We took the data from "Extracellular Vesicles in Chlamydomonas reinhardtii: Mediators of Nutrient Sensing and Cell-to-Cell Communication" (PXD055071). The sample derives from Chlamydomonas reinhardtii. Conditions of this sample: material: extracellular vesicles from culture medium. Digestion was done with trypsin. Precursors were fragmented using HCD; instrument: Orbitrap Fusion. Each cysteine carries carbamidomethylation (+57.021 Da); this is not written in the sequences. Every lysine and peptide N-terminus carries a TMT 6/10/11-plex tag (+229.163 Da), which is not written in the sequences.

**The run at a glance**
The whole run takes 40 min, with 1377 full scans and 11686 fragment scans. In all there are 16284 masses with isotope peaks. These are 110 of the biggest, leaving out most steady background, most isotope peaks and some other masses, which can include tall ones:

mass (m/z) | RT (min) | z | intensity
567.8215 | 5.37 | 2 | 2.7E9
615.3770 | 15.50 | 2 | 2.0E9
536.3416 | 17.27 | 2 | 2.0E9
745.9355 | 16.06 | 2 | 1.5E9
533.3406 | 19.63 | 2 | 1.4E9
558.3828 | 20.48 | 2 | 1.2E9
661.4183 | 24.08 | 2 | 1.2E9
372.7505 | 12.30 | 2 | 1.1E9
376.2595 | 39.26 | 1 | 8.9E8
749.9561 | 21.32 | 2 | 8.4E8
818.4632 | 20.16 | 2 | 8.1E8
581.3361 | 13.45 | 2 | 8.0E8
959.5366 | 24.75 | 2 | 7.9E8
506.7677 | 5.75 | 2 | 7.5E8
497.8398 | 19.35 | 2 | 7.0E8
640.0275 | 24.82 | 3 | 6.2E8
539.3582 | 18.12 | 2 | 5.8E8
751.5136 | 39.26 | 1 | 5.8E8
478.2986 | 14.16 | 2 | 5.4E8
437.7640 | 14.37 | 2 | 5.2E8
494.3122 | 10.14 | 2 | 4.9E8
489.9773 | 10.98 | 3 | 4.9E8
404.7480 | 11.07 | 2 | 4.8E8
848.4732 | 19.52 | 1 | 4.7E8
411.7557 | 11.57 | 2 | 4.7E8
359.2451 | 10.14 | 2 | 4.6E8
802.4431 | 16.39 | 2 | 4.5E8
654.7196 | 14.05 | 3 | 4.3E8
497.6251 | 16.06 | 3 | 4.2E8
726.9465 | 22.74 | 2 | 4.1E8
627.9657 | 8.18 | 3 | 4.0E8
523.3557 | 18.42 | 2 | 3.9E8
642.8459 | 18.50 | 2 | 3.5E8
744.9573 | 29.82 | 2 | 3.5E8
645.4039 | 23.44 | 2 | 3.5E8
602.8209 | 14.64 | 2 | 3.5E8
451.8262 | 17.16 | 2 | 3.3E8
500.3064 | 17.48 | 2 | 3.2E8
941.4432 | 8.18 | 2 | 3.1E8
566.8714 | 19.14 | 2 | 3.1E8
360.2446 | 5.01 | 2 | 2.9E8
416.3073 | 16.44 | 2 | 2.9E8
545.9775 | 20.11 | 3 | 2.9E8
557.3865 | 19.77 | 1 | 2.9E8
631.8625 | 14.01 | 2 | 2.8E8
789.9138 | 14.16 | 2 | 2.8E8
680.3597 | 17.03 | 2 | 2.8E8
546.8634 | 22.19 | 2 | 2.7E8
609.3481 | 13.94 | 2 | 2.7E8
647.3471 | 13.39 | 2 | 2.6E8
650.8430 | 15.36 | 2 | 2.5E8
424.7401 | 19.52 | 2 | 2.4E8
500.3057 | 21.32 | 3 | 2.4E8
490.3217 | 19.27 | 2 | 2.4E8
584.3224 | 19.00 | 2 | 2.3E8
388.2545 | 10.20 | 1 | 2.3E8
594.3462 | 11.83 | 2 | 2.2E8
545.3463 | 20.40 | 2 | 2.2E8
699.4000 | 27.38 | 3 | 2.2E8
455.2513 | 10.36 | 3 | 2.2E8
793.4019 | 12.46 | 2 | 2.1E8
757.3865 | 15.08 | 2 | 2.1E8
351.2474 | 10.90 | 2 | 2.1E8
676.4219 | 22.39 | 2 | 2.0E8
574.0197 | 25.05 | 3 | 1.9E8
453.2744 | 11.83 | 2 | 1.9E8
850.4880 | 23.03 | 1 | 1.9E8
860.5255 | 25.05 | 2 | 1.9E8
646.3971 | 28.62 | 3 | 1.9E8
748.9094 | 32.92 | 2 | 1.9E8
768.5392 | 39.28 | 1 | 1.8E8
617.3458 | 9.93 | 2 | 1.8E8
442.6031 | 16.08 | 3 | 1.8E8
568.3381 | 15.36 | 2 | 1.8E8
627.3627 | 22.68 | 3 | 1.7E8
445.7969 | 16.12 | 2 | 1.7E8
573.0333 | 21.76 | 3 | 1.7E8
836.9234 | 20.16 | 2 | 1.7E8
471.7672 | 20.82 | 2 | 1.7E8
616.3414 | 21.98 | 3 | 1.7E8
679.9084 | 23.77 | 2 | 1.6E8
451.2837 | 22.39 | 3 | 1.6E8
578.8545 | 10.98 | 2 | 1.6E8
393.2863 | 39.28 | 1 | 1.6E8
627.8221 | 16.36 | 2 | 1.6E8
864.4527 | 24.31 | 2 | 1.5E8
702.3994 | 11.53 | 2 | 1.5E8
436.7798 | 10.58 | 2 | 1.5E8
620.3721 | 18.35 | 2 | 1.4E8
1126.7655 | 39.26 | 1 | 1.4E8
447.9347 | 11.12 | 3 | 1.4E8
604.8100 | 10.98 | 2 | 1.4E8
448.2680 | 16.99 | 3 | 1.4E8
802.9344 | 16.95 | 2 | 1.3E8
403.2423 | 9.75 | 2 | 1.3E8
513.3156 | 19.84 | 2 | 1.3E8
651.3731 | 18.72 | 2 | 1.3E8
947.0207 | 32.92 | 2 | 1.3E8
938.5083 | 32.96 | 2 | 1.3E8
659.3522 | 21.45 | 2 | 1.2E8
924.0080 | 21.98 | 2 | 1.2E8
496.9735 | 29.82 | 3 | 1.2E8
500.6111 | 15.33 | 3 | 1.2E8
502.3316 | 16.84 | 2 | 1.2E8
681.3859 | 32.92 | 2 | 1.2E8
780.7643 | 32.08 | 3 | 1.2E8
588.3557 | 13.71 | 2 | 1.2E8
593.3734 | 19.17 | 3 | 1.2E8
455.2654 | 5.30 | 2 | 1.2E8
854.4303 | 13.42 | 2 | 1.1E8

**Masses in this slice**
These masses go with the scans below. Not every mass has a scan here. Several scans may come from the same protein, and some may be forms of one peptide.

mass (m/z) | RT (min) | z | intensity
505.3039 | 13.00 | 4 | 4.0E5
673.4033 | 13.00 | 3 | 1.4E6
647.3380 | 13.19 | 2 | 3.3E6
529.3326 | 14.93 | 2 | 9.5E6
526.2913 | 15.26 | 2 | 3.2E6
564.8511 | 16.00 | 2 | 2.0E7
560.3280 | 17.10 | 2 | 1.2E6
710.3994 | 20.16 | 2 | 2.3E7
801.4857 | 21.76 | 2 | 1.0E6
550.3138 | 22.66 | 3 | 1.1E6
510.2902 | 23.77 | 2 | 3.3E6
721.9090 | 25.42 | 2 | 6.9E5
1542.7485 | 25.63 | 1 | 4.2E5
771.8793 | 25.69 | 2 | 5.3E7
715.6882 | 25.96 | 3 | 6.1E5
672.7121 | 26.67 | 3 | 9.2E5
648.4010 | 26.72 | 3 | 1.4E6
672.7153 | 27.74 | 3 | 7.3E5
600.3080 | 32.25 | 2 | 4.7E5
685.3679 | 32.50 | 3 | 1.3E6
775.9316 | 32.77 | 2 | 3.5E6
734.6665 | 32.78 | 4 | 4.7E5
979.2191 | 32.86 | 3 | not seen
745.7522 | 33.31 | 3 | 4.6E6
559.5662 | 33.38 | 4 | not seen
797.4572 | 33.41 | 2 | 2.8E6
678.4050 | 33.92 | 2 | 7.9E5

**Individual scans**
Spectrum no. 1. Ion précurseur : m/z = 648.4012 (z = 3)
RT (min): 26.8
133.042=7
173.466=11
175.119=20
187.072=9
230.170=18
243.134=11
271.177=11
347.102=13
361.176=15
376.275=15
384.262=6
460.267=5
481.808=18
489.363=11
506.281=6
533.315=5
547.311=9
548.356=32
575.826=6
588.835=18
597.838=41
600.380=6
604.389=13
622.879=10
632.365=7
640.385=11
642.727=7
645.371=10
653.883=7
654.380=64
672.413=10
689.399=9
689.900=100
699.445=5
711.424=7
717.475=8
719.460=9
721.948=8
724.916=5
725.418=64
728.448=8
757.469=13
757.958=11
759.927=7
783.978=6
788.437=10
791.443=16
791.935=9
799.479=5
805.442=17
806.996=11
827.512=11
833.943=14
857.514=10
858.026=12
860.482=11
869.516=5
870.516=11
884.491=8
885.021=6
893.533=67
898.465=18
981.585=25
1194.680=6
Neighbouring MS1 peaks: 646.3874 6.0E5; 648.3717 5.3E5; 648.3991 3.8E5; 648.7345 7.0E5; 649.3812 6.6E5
Matched peaks: y1 at 175.119; y6 at 600.380; y7 at 699.445; y8 at 827.512; y10 at 981.585; y12^2 at 719.460; y13^2 at 783.978; b2 at 506.281; b4^2 at 481.808; b7^2 at 622.879; b8^2 at 672.413; b9^2 at 721.948; b10^2 at 757.469; b11^2 at 806.996; p-NH3^3 at 642.727; intact tag at 230.170
Top hit: FEVKPGQVVAVVGR
Probability correct: 99%
From: ABC transporter, multidrug resistance associated protein (CHLRE_02g097800v5, A0A2K3E226)

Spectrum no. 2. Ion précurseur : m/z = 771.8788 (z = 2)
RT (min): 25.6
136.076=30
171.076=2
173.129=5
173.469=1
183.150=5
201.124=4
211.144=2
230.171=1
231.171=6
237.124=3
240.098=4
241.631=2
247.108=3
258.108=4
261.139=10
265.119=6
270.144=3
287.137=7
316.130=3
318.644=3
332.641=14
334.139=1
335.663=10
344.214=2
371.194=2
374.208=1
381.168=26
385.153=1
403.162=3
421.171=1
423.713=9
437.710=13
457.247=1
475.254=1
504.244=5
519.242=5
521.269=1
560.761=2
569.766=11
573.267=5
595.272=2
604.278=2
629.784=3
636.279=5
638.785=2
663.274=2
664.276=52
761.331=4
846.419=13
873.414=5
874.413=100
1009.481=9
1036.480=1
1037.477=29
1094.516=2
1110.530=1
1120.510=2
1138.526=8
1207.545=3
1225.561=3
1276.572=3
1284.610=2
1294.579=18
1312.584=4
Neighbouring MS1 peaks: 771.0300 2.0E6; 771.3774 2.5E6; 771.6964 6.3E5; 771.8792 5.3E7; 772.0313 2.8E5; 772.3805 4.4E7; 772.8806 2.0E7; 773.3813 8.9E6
Matched peaks: y2 at 231.171; b1 at 344.214; b2 at 504.244; b3 at 664.276; b4 at 761.331; b5 at 874.413; b6 at 1037.477; b7 at 1138.526; b8 at 1225.561; b9 at 1312.584; b7-H2O at 1120.510; b8-H2O at 1207.545; b9-H2O at 1294.579; a3 at 636.279; a5 at 846.419; a6 at 1009.481; a7 at 1110.530; int. SL-CO at 173.129; int. PL-CO at 183.150; int. SL at 201.124; int. PL at 211.144; int. YT-CO at 237.124; int. YT-H2O at 247.108; int. YT at 265.119; int. PLY at 374.208; int. PLYT at 475.254; immonium Y at 136.076; intact tag at 230.171
Top hit: NCCPLYTSSLV
Probability correct: 99%
From: Pherophorin-C6 protein (Q3HTK1)

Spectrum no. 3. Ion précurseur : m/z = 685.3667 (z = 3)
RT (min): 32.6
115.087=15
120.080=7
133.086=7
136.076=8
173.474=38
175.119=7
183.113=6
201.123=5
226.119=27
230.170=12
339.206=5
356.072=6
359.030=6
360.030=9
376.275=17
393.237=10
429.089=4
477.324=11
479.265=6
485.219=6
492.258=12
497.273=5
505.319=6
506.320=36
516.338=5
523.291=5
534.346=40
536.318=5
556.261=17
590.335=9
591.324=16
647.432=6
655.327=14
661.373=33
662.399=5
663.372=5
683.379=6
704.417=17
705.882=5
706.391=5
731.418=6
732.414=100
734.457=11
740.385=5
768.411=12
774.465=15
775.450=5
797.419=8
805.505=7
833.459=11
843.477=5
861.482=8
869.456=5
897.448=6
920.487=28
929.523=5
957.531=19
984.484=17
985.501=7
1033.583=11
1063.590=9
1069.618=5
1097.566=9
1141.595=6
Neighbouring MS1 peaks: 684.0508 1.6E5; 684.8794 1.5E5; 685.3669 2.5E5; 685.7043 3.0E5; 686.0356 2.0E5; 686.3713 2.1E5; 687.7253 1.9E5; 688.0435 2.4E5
Matched peaks: y1 at 175.119; y3 at 485.219; y4 at 556.261; y5 at 655.327; y6 at 768.411; y7 at 897.448; y8 at 984.484; y9 at 1097.566; b1 at 393.237; b2 at 506.320; b4 at 732.414; b6 at 957.531; y4-CH4SO at 492.258; y5-CH4SO at 591.324; y7-CH4SO at 833.459; y8-CH4SO at 920.487; a4 at 704.417; int. PQL at 339.206; immonium Y at 136.076; intact tag at 230.170
Top hit: YIPEPQLSELVAYM(ox)R
Probability correct: 99%
From: Uncharacterized protein (CHLRE_09g405950v5, A8J823)

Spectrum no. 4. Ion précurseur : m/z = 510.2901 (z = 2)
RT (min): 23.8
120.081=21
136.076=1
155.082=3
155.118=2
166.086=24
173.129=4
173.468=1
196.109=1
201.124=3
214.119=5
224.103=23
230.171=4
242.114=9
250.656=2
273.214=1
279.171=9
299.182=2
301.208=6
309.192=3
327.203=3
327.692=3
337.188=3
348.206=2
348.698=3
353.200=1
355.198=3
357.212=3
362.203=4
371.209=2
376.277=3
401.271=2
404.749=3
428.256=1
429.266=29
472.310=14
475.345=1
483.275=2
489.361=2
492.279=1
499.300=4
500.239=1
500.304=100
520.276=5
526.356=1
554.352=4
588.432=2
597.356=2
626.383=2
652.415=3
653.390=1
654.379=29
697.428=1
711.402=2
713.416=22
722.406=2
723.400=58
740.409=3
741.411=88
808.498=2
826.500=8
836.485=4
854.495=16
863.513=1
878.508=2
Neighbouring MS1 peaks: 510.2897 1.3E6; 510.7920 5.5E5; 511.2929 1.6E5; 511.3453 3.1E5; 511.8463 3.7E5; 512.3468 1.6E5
Matched peaks: y1 at 166.086; y2 at 279.171; y5 at 520.276; b1 at 301.208; b2 at 429.266; b3 at 500.304; b4 at 597.356; b5 at 654.379; b6 at 741.411; b7 at 854.495; b3-NH3 at 483.275; b6-H2O at 723.400; b7-H2O at 836.485; a1 at 273.214; a2 at 401.271; a3 at 472.310; a5 at 626.383; a6 at 713.416; a7 at 826.500; int. PG at 155.082; int. SL-CO at 173.129; int. SL at 201.124; int. PGS-H2O at 224.103; int. PGS at 242.114; int. PGSL at 355.198; immonium F at 120.081; intact tag at 230.171
Top hit: AQAPGSLF
Probability correct: 99%
From: Translocon Sec61/SecY plug domain-containing protein (CHLRE_03g171350v5, A8IEL6)

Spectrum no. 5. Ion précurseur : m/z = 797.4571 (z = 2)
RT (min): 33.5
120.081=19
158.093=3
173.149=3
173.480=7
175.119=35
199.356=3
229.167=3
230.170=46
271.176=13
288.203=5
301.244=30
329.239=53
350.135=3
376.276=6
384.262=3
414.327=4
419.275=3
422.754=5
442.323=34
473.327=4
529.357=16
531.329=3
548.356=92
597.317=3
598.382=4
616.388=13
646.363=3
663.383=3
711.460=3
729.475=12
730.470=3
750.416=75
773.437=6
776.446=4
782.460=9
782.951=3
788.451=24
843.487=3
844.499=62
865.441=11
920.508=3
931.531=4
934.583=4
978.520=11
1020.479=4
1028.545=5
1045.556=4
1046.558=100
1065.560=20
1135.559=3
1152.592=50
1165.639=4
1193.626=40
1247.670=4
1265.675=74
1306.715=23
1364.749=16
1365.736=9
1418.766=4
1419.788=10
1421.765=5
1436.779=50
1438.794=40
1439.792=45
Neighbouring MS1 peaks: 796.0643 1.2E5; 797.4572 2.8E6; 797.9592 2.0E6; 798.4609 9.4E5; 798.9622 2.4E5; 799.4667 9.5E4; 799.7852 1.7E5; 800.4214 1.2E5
Matched peaks: y1 at 175.119; y2 at 288.203; y4 at 548.356; y5 at 663.383; y6 at 750.416; y7 at 865.441; y8 at 978.520; y9 at 1065.560; y10 at 1152.592; y11 at 1265.675; b1 at 329.239; b2 at 442.323; b3 at 529.357; b4 at 616.388; b5 at 729.475; b6 at 844.499; b7 at 931.531; b8 at 1046.558; b9 at 1193.626; b10 at 1306.715; b11 at 1419.788; y1-NH3 at 158.093; y2-NH3 at 271.176; y3-NH3 at 384.262; y4-NH3 at 531.329; y5-NH3 at 646.363; y10-NH3 at 1135.559; y11-H2O at 1247.670; b4-H2O at 598.382; b5-H2O at 711.460; b8-H2O at 1028.545; a1 at 301.244; a2 at 414.327; a9 at 1165.639; p-H2O^2 at 788.451; int. SDF at 350.135; immonium F at 120.081; intact tag at 230.170
Top hit: VLSSLDSDFIIR
Probability correct: 99%
From: non-specific serine/threonine protein kinase (CHLRE_05g232750v5, Q6UPR2)

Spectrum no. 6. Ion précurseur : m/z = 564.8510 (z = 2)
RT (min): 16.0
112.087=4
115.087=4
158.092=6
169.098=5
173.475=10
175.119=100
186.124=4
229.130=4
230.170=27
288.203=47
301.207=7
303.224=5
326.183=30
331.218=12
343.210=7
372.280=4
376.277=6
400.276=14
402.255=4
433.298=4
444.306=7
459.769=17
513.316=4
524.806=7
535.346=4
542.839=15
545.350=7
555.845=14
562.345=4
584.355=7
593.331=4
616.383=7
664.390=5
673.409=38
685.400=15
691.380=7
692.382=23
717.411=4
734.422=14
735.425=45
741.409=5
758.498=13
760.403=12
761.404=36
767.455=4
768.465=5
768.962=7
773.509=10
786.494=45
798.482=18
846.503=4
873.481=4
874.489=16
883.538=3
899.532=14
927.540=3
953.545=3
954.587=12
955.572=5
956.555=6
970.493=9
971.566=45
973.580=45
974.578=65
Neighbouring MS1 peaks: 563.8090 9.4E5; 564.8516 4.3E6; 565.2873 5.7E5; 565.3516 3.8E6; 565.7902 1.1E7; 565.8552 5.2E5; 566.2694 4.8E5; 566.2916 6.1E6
Matched peaks: y1 at 175.119; y3 at 343.210; y5 at 513.316; y6 at 584.355; y7 at 685.400; y8 at 798.482; b1 at 331.218; b2 at 444.306; b3 at 545.350; b4 at 616.383; b5 at 673.409; b6 at 786.494; b7 at 883.538; b8 at 954.587; y1-NH3 at 158.092; y2-NH3 at 229.130; y3-NH3 at 326.183; a1 at 303.224; a6 at 758.498; p-H2O^2 at 555.845; immonium R-NH3 at 112.087; intact tag at 230.170
Top hit: TLTAGLPAR
Probability correct: 99%
From: Phosphoglycerate mutase (CHLRE_06g293150v5, A0A2K3DQE1)

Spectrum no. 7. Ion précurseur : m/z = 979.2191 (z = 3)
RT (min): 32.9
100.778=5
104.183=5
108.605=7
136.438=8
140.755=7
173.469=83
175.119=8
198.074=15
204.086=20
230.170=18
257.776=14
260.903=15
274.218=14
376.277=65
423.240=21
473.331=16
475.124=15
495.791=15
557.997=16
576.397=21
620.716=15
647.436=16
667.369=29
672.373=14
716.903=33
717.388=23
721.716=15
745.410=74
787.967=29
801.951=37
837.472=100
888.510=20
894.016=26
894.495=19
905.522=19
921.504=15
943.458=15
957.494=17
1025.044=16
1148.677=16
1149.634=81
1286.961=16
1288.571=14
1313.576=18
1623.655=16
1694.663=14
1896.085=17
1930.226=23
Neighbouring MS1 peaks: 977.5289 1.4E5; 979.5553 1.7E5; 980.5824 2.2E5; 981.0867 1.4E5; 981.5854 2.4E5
Matched peaks: y1 at 376.277; y3 at 576.397; y4 at 647.436; y6 at 905.522; y8 at 1149.634; b7^2 at 667.369; b8^2 at 716.903; b9^2 at 745.410; b10^2 at 801.951; b11^2 at 837.472; b12^2 at 894.016; y6-NH3 at 888.510; y15-H2O^2 at 921.504; intact tag at 230.170
Top hit: LKESCEQVGIALPFEEASLK
Probability correct: 99%
From: Uncharacterized protein (CHLRE_13g576400v5, A8HT91)

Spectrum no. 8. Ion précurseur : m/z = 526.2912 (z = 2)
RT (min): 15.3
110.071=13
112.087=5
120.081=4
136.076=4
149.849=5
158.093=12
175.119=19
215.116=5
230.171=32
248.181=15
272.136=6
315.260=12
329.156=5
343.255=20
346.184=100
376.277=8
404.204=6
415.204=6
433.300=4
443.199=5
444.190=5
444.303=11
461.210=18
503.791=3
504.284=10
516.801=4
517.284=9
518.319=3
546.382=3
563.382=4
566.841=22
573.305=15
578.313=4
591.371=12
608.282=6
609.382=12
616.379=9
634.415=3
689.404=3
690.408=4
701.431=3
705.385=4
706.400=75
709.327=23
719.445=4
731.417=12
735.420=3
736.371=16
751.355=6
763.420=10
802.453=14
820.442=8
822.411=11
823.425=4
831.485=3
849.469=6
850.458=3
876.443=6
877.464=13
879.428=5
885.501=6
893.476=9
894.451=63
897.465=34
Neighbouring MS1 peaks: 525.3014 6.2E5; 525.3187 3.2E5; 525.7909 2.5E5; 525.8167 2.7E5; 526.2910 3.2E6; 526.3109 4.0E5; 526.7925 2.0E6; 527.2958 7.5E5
Matched peaks: nothing assigned
Top hit: unknown

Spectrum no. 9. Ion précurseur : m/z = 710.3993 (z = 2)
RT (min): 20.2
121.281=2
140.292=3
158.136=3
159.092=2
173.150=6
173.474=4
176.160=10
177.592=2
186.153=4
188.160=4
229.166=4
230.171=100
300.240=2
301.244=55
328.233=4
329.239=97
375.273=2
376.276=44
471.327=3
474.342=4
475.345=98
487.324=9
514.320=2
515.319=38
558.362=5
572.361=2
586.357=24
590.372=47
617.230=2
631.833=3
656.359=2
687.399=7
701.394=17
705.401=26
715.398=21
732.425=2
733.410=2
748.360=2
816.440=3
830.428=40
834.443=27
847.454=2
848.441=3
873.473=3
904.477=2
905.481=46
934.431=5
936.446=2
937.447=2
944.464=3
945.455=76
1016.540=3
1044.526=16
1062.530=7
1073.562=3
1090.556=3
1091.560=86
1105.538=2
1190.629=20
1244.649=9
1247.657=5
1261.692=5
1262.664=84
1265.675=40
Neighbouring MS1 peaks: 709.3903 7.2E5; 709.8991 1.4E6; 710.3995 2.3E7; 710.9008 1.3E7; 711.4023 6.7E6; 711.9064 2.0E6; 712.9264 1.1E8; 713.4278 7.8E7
Matched peaks: y1 at 376.276; y2 at 475.345; y3 at 590.372; y4 at 705.401; y5 at 834.443; y6 at 905.481; y7 at 1091.560; b1 at 329.239; b2 at 515.319; b3 at 586.357; b4 at 715.398; b5 at 830.428; b6 at 945.455; b7 at 1044.526; y3-H2O at 572.361; y5-H2O at 816.440; a1 at 301.244; a2 at 487.324; a3 at 558.362; p-H2O^2 at 701.394; immonium W at 159.092; intact tag at 230.171
Top hit: VWAEDDVK
Probability correct: 99%
From: 60S ribosomal protein L18a (CHLRE_01g047750v5, A8HN50)

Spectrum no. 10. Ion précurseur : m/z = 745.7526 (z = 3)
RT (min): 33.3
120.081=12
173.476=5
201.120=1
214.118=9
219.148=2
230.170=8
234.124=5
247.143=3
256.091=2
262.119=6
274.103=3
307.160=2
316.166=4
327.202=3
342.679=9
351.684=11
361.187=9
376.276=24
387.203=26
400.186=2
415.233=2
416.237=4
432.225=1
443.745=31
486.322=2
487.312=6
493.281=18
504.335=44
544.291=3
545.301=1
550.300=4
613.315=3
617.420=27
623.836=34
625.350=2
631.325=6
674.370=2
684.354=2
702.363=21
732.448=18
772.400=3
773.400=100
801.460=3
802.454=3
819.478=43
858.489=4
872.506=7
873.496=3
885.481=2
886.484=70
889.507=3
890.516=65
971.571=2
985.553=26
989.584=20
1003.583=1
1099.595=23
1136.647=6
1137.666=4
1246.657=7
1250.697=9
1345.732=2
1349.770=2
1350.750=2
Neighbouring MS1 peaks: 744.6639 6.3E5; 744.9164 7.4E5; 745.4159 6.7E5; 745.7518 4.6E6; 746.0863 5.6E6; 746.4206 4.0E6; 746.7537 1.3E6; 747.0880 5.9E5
Matched peaks: y1 at 376.276; y2 at 504.335; y3 at 617.420; y4 at 732.448; y5 at 819.478; y6 at 890.516; y7 at 989.584; y8 at 1136.647; y9 at 1250.697; y10 at 1349.770; b2 at 416.237; b3 at 544.291; b4 at 631.325; b5 at 702.363; b6 at 773.400; b7 at 886.484; b8 at 985.553; b9 at 1099.595; b10 at 1246.657; b11 at 1345.732; y2-H2O at 486.322; y2-NH3 at 487.312; y5-NH3 at 802.454; y6-H2O at 872.506; y6-NH3 at 873.496; y7-H2O at 971.571; b4-H2O at 613.315; b5-H2O at 684.354; a5 at 674.370; a7 at 858.489; int. VN at 214.118; int. FV-CO at 219.148; int. NF-CO at 234.124; int. FV at 247.143; int. ASD-H2O at 256.091; int. NF at 262.119; int. ASD at 274.103; int. IVN at 327.202; int. VNF at 361.187; int. NFVA at 432.225; immonium F at 120.081; intact tag at 230.170
Top hit: ADQSAAIVNFVASDIQK
Probability correct: 99%
From: ABC transporter, multidrug resistance associated protein (CHLRE_02g097800v5, A0A2K3E226)

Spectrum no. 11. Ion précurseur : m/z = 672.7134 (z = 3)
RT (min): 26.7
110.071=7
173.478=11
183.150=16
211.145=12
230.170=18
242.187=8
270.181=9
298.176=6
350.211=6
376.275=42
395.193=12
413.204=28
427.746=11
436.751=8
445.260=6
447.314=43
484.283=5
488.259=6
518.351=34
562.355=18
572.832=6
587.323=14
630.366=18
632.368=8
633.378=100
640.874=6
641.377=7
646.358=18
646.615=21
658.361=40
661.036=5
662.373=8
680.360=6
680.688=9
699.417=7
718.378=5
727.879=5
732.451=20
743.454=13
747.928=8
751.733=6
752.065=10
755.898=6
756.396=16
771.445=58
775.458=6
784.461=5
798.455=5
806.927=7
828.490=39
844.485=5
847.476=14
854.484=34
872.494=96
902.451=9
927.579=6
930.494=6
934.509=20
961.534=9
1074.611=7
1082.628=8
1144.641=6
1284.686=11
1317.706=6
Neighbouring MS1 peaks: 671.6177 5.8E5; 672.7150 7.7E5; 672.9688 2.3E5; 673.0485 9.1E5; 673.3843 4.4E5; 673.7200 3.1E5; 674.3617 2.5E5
Matched peaks: y1 at 376.275; y2 at 447.314; y3 at 518.351; y4 at 633.378; y5 at 732.451; y6 at 847.476; y7 at 934.509; y9 at 1144.641; y9^2 at 572.832; b2 at 488.259; b3 at 587.323; b4 at 658.361; b5 at 771.445; b6 at 872.494; b8 at 1082.628; b10 at 1284.686; b6-H2O at 854.484; a4 at 630.366; a5 at 743.454; int. PL-CO at 183.150; int. PL at 211.145; int. PLS at 298.176; int. PLSD at 413.204; intact tag at 230.170
Top hit: EEVALTPLSDVN(deam)AAK
Probability correct: 99%
From: Mitochondrial cardiolipin hydrolase (CHLREDRAFT_190403, A8IW99)

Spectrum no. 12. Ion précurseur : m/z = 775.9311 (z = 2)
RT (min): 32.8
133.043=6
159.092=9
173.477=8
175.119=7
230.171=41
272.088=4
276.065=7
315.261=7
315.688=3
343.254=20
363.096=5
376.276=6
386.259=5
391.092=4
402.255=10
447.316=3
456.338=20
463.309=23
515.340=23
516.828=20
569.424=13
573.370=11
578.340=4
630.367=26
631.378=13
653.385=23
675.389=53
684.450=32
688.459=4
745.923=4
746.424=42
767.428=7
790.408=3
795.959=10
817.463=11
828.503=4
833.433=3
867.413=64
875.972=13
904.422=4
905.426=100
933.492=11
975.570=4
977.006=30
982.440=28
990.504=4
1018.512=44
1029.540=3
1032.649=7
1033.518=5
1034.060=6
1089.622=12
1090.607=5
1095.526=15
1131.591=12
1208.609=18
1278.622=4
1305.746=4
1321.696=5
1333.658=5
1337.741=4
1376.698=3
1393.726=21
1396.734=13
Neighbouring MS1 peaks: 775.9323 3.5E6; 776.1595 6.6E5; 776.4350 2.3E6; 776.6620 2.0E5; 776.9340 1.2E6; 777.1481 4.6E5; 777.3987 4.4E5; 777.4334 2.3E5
Matched peaks: y1 at 175.119; y7 at 867.413; y8 at 982.440; y9 at 1095.526; y10 at 1208.609; b1 at 343.254; b2 at 456.338; b3 at 569.424; b4 at 684.450; b6 at 828.503; b7 at 975.570; b8 at 1089.622; a1 at 315.261; p-NH3^2 at 767.428; immonium W at 159.092; intact tag at 230.171
Top hit: LLLN(deam)GSFNWTR
Probability correct: 99%
From: Mitochondrial cardiolipin hydrolase (CHLREDRAFT_190403, A8IW99)

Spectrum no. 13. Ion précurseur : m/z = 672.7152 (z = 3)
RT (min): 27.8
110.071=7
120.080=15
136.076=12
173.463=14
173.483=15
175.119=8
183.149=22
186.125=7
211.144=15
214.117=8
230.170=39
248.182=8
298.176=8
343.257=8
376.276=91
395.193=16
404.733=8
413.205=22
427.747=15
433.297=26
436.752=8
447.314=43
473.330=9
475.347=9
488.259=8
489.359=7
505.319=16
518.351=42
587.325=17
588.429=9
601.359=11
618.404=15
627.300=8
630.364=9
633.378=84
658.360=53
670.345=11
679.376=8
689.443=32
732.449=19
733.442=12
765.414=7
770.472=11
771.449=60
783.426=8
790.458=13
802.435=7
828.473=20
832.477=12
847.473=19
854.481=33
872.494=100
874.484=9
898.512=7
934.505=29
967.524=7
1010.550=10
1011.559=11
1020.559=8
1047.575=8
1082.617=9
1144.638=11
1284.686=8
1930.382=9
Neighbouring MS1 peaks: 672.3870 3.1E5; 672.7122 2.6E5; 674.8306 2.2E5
Same precursor as scan 11. Shared peaks include scan 11's y1, y2, y3, y4, y5, y6, y7 and y9.
Matched peaks: y1 at 376.276; y2 at 447.314; y3 at 518.351; y4 at 633.378; y5 at 732.449; y6 at 847.473; y7 at 934.505; y9 at 1144.638; b2 at 488.259; b3 at 587.325; b4 at 658.360; b5 at 771.449; b6 at 872.494; b8 at 1082.617; b10 at 1284.686; b6-H2O at 854.481; a4 at 630.364; int. PL-CO at 183.149; int. PL at 211.144; int. PLS at 298.176; int. PLSD at 413.205; int. PLSDVN(deam) at 627.300; intact tag at 230.170
Top hit: EEVALTPLSDVN(deam)AAK
Probability correct: 99%
From: Mitochondrial cardiolipin hydrolase (CHLREDRAFT_190403, A8IW99)

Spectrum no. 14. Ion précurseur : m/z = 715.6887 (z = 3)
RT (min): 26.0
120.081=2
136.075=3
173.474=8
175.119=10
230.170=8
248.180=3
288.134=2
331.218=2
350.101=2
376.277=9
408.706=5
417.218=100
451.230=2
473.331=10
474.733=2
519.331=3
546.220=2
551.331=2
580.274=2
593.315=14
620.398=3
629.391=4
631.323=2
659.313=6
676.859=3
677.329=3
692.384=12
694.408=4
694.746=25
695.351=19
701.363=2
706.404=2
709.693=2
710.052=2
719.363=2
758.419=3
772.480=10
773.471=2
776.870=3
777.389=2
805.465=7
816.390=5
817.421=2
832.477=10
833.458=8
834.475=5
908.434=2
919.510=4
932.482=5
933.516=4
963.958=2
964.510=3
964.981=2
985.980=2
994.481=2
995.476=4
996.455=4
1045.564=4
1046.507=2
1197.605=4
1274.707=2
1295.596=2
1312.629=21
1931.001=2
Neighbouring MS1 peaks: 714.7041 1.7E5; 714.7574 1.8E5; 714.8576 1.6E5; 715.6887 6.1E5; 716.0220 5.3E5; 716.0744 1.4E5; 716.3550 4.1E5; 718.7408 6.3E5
Matched peaks: y1 at 175.119; y3 at 451.230; y4 at 580.274; y6^2 at 417.218; y7^2 at 474.733; y12^2 at 776.870; b1 at 331.218; b3 at 593.315; b4 at 692.384; b5 at 805.465; b6 at 919.510; b8 at 1197.605; b9 at 1312.629; b14^2 at 985.980; y6-NH3^2 at 408.706; b9-NH3 at 1295.596; int. PREFE at 659.313; immonium F at 120.081; immonium Y at 136.075; intact tag at 230.170
Top hit: TFDVINYDDPREFER
Probability correct: 99%
From: 4-hydroxy-3-methylbut-2-en-1-yl diphosphate synthase (ferredoxin), chloroplastic (HDS, Q4VKB7)

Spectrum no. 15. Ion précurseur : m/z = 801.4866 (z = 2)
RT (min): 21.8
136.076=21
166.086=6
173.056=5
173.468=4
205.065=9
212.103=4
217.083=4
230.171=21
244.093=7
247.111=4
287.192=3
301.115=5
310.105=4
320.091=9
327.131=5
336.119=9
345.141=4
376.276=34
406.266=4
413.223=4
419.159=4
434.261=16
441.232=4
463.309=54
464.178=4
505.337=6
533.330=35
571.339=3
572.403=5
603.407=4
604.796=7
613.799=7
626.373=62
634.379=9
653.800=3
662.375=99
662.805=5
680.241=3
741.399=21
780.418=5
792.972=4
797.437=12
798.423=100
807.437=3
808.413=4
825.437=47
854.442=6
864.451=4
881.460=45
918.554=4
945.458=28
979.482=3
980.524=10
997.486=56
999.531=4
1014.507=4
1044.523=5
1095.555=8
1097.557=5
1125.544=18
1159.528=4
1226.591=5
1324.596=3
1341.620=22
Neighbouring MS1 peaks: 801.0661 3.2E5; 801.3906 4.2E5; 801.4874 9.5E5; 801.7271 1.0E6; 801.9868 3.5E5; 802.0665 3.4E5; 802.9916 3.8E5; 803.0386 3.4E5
Matched peaks: y1 at 376.276; y3 at 603.407; y6 at 918.554; b3 at 571.339; p-NH3^2 at 792.972; intact tag at 230.171
Top hit: NVQLTVDQVK
Probability correct: 90%
From: 4-hydroxy-3-methylbut-2-en-1-yl diphosphate synthase (ferredoxin), chloroplastic (HDS, Q4VKB7)

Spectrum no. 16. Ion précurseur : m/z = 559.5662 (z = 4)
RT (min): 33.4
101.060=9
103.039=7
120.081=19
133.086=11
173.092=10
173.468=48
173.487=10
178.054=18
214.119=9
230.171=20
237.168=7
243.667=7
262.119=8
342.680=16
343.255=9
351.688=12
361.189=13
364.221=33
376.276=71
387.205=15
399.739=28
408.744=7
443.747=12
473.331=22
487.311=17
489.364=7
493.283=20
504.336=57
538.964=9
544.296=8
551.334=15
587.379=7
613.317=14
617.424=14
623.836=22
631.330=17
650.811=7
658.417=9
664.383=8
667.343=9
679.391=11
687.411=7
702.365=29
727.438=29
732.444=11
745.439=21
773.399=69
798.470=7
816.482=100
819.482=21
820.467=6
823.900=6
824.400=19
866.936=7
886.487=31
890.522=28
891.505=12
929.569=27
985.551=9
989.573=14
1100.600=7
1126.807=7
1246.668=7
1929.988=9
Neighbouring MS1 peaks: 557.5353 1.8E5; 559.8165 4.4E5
Same neutral mass as scan 10, in a different charge state and at about the same time. Recurring here: scan 10's b10, y1, y2, y3, y4, y5, y6 and y7.
Matched peaks: y1 at 376.276; y2 at 504.336; y3 at 617.424; y4 at 732.444; y5 at 819.482; y6 at 890.522; y7 at 989.573; b3 at 544.296; b4 at 631.330; b5 at 702.365; b6 at 773.399; b7 at 886.487; b8 at 985.551; b10 at 1246.668; y2-NH3 at 487.311; b4-H2O at 613.317; int. VNF at 361.189; immonium F at 120.081; intact tag at 230.171
Top hit: ADQSAAIVNFVASDIQK
Probability correct: 99%
From: ABC transporter, multidrug resistance associated protein (CHLRE_02g097800v5, A0A2K3E226)

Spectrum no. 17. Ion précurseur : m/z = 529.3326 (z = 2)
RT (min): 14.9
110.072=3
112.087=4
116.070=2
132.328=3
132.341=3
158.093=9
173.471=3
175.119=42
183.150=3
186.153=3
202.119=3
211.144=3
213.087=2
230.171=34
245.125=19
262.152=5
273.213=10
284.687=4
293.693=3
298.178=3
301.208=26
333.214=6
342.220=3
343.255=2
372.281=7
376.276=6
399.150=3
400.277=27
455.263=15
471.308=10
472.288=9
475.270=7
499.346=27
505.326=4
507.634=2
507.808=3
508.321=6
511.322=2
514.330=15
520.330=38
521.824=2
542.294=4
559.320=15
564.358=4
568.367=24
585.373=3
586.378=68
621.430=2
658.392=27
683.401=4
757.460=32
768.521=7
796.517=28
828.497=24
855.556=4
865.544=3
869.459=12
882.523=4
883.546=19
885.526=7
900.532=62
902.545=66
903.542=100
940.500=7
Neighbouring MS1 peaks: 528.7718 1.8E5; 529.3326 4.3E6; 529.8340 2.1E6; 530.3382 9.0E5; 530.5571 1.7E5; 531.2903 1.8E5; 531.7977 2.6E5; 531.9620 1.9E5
Matched peaks: y1 at 175.119; y2 at 262.152; y4 at 472.288; y5 at 559.320; y6 at 658.392; y7 at 757.460; b1 at 301.208; b2 at 400.277; b3 at 499.346; b4 at 586.378; b6 at 796.517; b7 at 883.546; y1-NH3 at 158.093; y2-NH3 at 245.125; y4-NH3 at 455.263; y5-NH3 at 542.294; b4-H2O at 568.367; b7-H2O at 865.544; a1 at 273.213; a2 at 372.281; a6 at 768.521; a7 at 855.556; p-H2O^2 at 520.330; int. PL-CO at 183.150; int. PL at 211.144; int. SPL at 298.178; immonium R-NH3 at 112.087; intact tag at 230.171
Top hit: AVVSPLSR
Probability correct: 99%
From: Phosphoglycerate mutase (CHLRE_06g293150v5, A0A2K3DQE1)

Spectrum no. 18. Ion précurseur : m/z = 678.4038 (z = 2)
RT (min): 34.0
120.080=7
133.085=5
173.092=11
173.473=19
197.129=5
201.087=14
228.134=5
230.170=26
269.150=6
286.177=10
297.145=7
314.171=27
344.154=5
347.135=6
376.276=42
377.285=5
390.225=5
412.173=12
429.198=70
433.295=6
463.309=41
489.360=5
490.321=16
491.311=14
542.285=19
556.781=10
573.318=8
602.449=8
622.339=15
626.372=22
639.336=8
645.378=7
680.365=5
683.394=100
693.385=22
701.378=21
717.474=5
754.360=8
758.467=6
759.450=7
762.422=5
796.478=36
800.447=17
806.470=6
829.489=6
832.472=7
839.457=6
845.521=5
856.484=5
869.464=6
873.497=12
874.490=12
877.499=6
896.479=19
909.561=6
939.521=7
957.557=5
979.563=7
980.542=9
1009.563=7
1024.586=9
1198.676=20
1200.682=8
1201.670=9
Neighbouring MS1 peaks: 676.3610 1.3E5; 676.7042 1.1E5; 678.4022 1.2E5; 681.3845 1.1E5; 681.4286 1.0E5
Matched peaks: y1 at 376.276; y2 at 489.360; y3 at 602.449; y4 at 717.474; y6 at 979.563; b3 at 639.336; b4 at 754.360; b6 at 980.542; immonium F at 120.080; intact tag at 230.170
Top hit: FFDDLLK
Probability correct: 90%
From: MIF4G domain-containing protein (CHLRE_12g524100v5, A0A2K3D496)

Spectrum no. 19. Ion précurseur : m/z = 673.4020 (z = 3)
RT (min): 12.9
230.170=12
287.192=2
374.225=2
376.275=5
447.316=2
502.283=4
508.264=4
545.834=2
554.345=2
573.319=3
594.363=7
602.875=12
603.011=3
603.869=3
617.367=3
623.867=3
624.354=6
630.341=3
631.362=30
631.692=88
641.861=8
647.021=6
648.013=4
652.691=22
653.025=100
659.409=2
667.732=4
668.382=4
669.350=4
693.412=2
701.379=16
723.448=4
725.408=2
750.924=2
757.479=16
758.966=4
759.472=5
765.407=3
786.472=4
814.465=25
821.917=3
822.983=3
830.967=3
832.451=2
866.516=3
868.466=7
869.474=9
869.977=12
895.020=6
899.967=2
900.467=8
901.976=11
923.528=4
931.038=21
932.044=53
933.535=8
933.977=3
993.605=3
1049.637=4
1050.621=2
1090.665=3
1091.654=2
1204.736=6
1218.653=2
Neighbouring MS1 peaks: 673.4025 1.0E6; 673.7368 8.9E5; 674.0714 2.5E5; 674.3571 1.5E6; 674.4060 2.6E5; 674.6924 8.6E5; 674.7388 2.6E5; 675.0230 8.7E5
Matched peaks: y1 at 376.275; y2 at 447.316; y6 at 757.479; y9^2 at 554.345; y10 at 1204.736; y10^2 at 602.875; y11^2 at 659.409; y13^2 at 723.448; y14^2 at 758.966; y15^2 at 822.983; y16^2 at 866.516; b1 at 287.192; b2 at 374.225; b3 at 502.283; b4 at 573.319; b5 at 630.341; b6 at 701.379; b7 at 814.465; b11^2 at 631.362; b14^2 at 750.924; y8-NH3 at 993.605; y9-NH3 at 1090.665; y9-NH3^2 at 545.834; y10-NH3^2 at 594.363; a7 at 786.472; p-NH3^3 at 667.732; intact tag at 230.170; y14^2 isotope at 759.472
Top hit: GSQAGALPPPRPAAAAK
Probability correct: 99%
From: Uncharacterized protein (CHLRE_05g241900v5, A0A2K3DSJ4)

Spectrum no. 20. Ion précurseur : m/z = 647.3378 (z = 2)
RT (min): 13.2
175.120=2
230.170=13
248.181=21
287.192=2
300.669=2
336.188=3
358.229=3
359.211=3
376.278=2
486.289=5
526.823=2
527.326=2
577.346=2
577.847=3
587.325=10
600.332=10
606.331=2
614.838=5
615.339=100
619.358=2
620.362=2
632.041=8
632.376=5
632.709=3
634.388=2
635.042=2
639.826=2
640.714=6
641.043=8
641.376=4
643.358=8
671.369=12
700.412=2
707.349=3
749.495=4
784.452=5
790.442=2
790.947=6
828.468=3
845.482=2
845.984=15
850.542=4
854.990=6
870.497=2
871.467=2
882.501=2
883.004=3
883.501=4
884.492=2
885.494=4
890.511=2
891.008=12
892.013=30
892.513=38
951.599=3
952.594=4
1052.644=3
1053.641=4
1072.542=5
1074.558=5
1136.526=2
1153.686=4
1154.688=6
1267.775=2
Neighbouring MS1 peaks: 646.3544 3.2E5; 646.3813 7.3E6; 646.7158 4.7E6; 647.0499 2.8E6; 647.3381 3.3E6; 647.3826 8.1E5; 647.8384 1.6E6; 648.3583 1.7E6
Matched peaks: y1 at 175.120; y6 at 707.349; b1 at 359.211; b3 at 587.325; b4 at 700.412; b5 at 828.468; b6 at 885.494; y6-CH4SO at 643.358; y8-CH4SO at 871.467; p-CH4SO^2 at 615.339; intact tag at 230.170
Top hit: EIDLQGM(ox)SR
Probability correct: 90%
From: non-specific serine/threonine protein kinase (CHLRE_05g232750v5, Q6UPR2)

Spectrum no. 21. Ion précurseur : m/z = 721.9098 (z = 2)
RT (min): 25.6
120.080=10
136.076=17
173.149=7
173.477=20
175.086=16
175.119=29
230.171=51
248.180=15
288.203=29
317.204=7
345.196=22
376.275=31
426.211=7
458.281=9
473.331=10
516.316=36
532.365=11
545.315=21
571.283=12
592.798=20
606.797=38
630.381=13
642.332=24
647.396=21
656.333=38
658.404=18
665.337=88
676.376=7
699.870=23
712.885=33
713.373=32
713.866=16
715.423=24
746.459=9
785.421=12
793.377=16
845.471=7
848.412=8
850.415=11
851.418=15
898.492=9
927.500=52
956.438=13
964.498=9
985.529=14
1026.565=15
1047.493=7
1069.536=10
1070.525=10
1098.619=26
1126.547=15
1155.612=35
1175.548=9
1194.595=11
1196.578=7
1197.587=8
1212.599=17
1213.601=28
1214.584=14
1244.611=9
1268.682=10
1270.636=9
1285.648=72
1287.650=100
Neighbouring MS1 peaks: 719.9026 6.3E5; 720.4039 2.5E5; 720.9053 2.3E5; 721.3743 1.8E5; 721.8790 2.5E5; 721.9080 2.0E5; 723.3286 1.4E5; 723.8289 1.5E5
Matched peaks: y1 at 175.119; y2 at 288.203; y4 at 516.316; y7 at 785.421; y8 at 898.492; y9 at 985.529; y10 at 1098.619; b1 at 345.196; b2 at 458.281; b3 at 545.315; b4 at 658.404; b5 at 715.423; b7 at 927.500; b8 at 1026.565; b9 at 1155.612; b10 at 1268.682; a1 at 317.204; intact tag at 230.171
Top hit: DLSLGPDVELR
Probability correct: 99%
From: SOUL heme-binding protein (CHLRE_06g299700v5, A0A2K3DQW1)

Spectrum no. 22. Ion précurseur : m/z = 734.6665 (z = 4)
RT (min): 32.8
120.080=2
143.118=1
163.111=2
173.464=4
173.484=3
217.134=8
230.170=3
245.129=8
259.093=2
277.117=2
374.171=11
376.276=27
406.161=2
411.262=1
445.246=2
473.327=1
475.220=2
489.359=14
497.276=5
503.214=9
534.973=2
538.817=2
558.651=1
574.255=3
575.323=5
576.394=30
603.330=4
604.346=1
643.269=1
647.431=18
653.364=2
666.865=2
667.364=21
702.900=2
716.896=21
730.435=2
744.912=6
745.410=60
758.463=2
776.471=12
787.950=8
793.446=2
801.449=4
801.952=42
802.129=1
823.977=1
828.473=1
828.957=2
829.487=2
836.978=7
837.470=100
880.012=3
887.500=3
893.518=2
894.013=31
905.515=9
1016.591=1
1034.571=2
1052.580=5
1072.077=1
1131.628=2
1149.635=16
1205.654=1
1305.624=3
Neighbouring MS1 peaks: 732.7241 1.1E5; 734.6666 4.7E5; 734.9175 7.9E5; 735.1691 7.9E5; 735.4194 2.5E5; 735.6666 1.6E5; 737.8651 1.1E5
The same neutral mass as scan 7, at another charge and at about the same time. Recurring here: scan 7's b10^2, b11^2, b12^2, y1, y3, y4, y6 and y8.
Matched peaks: y1 at 376.276; y2 at 489.359; y3 at 576.394; y4 at 647.431; y5 at 776.471; y6 at 905.515; y7 at 1052.580; y8 at 1149.635; y8^2 at 575.323; b5^2 at 538.817; b6 at 1205.654; b6^2 at 603.330; b7^2 at 667.364; b8^2 at 716.896; b9^2 at 745.410; b10^2 at 801.952; b11^2 at 837.470; b12^2 at 894.013; y5-H2O at 758.463; y6-H2O at 887.500; y7-H2O at 1034.571; y8-H2O at 1131.628; b10-NH3^2 at 793.446; b11-H2O^2 at 828.473; b11-NH3^2 at 828.957; b15-NH3^2 at 1072.077; int. PF-CO at 217.134; int. PF at 245.129; int. EE at 259.093; int. FE at 277.117; int. PFE at 374.171; int. FEE at 406.161; int. PFEE at 503.214; int. PFEEA at 574.255; immonium F at 120.080; intact tag at 230.170
Top hit: LKESCEQVGIALPFEEASLK
Probability correct: 99%
From: Uncharacterized protein (CHLRE_13g576400v5, A8HT91)

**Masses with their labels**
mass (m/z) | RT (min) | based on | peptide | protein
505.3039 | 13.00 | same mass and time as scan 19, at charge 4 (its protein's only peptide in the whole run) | GSQAGALPPPRPAAAAK | Uncharacterized protein (A0A2K3DSJ4) (rests on one peptide)
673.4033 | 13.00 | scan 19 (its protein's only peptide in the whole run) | GSQAGALPPPRPAAAAK | Uncharacterized protein (A0A2K3DSJ4) (rests on one peptide)
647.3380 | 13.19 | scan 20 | EIDLQGM(ox)SR | non-specific serine/threonine protein kinase (Q6UPR2)
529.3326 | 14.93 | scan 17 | AVVSPLSR | Phosphoglycerate mutase (A0A2K3DQE1)
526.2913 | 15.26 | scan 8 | unassigned | -
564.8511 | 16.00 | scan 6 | TLTAGLPAR | Phosphoglycerate mutase (A0A2K3DQE1)
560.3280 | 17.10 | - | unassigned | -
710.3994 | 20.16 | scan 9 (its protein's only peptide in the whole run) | VWAEDDVK | 60S ribosomal protein L18a (A8HN50) (rests on one peptide)
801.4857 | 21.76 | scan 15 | NVQLTVDQVK | HDS
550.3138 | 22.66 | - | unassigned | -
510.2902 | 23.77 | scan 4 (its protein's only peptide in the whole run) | AQAPGSLF | Translocon Sec61/SecY plug domain-containing protein (A8IEL6) (rests on one peptide)
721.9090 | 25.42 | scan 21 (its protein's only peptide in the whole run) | DLSLGPDVELR | SOUL heme-binding protein (A0A2K3DQW1) (rests on one peptide)
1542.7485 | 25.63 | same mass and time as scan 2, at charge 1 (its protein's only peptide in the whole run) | NCCPLYTSSLV | Pherophorin-C6 protein (Q3HTK1) (rests on one peptide)
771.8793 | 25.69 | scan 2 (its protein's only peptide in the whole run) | NCCPLYTSSLV | Pherophorin-C6 protein (Q3HTK1) (rests on one peptide)
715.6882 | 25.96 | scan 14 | TFDVINYDDPREFER | HDS
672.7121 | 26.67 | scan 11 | EEVALTPLSDVN(deam)AAK | CHLREDRAFT_190403
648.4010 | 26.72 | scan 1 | FEVKPGQVVAVVGR | ABC transporter, multidrug resistance associated protein (A0A2K3E226)
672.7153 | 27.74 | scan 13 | EEVALTPLSDVN(deam)AAK | CHLREDRAFT_190403
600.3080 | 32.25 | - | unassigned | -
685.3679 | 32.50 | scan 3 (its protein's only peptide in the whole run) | YIPEPQLSELVAYM(ox)R | Uncharacterized protein (A8J823) (rests on one peptide)
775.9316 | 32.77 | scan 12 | LLLN(deam)GSFNWTR | CHLREDRAFT_190403
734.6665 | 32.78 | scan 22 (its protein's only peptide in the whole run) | LKESCEQVGIALPFEEASLK | Uncharacterized protein (A8HT91) (rests on one peptide)
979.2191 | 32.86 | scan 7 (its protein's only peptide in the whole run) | LKESCEQVGIALPFEEASLK | Uncharacterized protein (A8HT91) (rests on one peptide)
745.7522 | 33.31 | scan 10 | ADQSAAIVNFVASDIQK | ABC transporter, multidrug resistance associated protein (A0A2K3E226)
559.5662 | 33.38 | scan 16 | ADQSAAIVNFVASDIQK | ABC transporter, multidrug resistance associated protein (A0A2K3E226)
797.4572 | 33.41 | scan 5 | VLSSLDSDFIIR | non-specific serine/threonine protein kinase (Q6UPR2)
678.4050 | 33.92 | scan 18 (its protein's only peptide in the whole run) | FFDDLLK | MIF4G domain-containing protein (A0A2K3D496) (rests on one peptide)

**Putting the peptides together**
- Scans 1, 10 and 16: 2 peptides of ABC transporter, multidrug resistance associated protein (CHLRE_02g097800v5, A0A2K3E226). These scans cover residues 195-211 and 439-452 of its 1325 residues.
- Scans 5 and 20: 2 peptides of non-specific serine/threonine protein kinase (CHLRE_05g232750v5, Q6UPR2). These scans cover residues 39-47 and 59-70 of its 525 residues.
- Scans 6 and 17: 2 peptides of Phosphoglycerate mutase (CHLRE_06g293150v5, A0A2K3DQE1). These scans cover residues 168-184 of its 350 residues.
- Scans 11, 12 and 13: 2 peptides of Mitochondrial cardiolipin hydrolase (CHLREDRAFT_190403, A8IW99). These scans cover residues 8-22 and 179-189 of its 223 residues.
- Scans 14 and 15: 2 peptides of 4-hydroxy-3-methylbut-2-en-1-yl diphosphate synthase (ferredoxin), chloroplastic (HDS, Q4VKB7). These scans cover residues 49-58 and 131-145 of its 681 residues.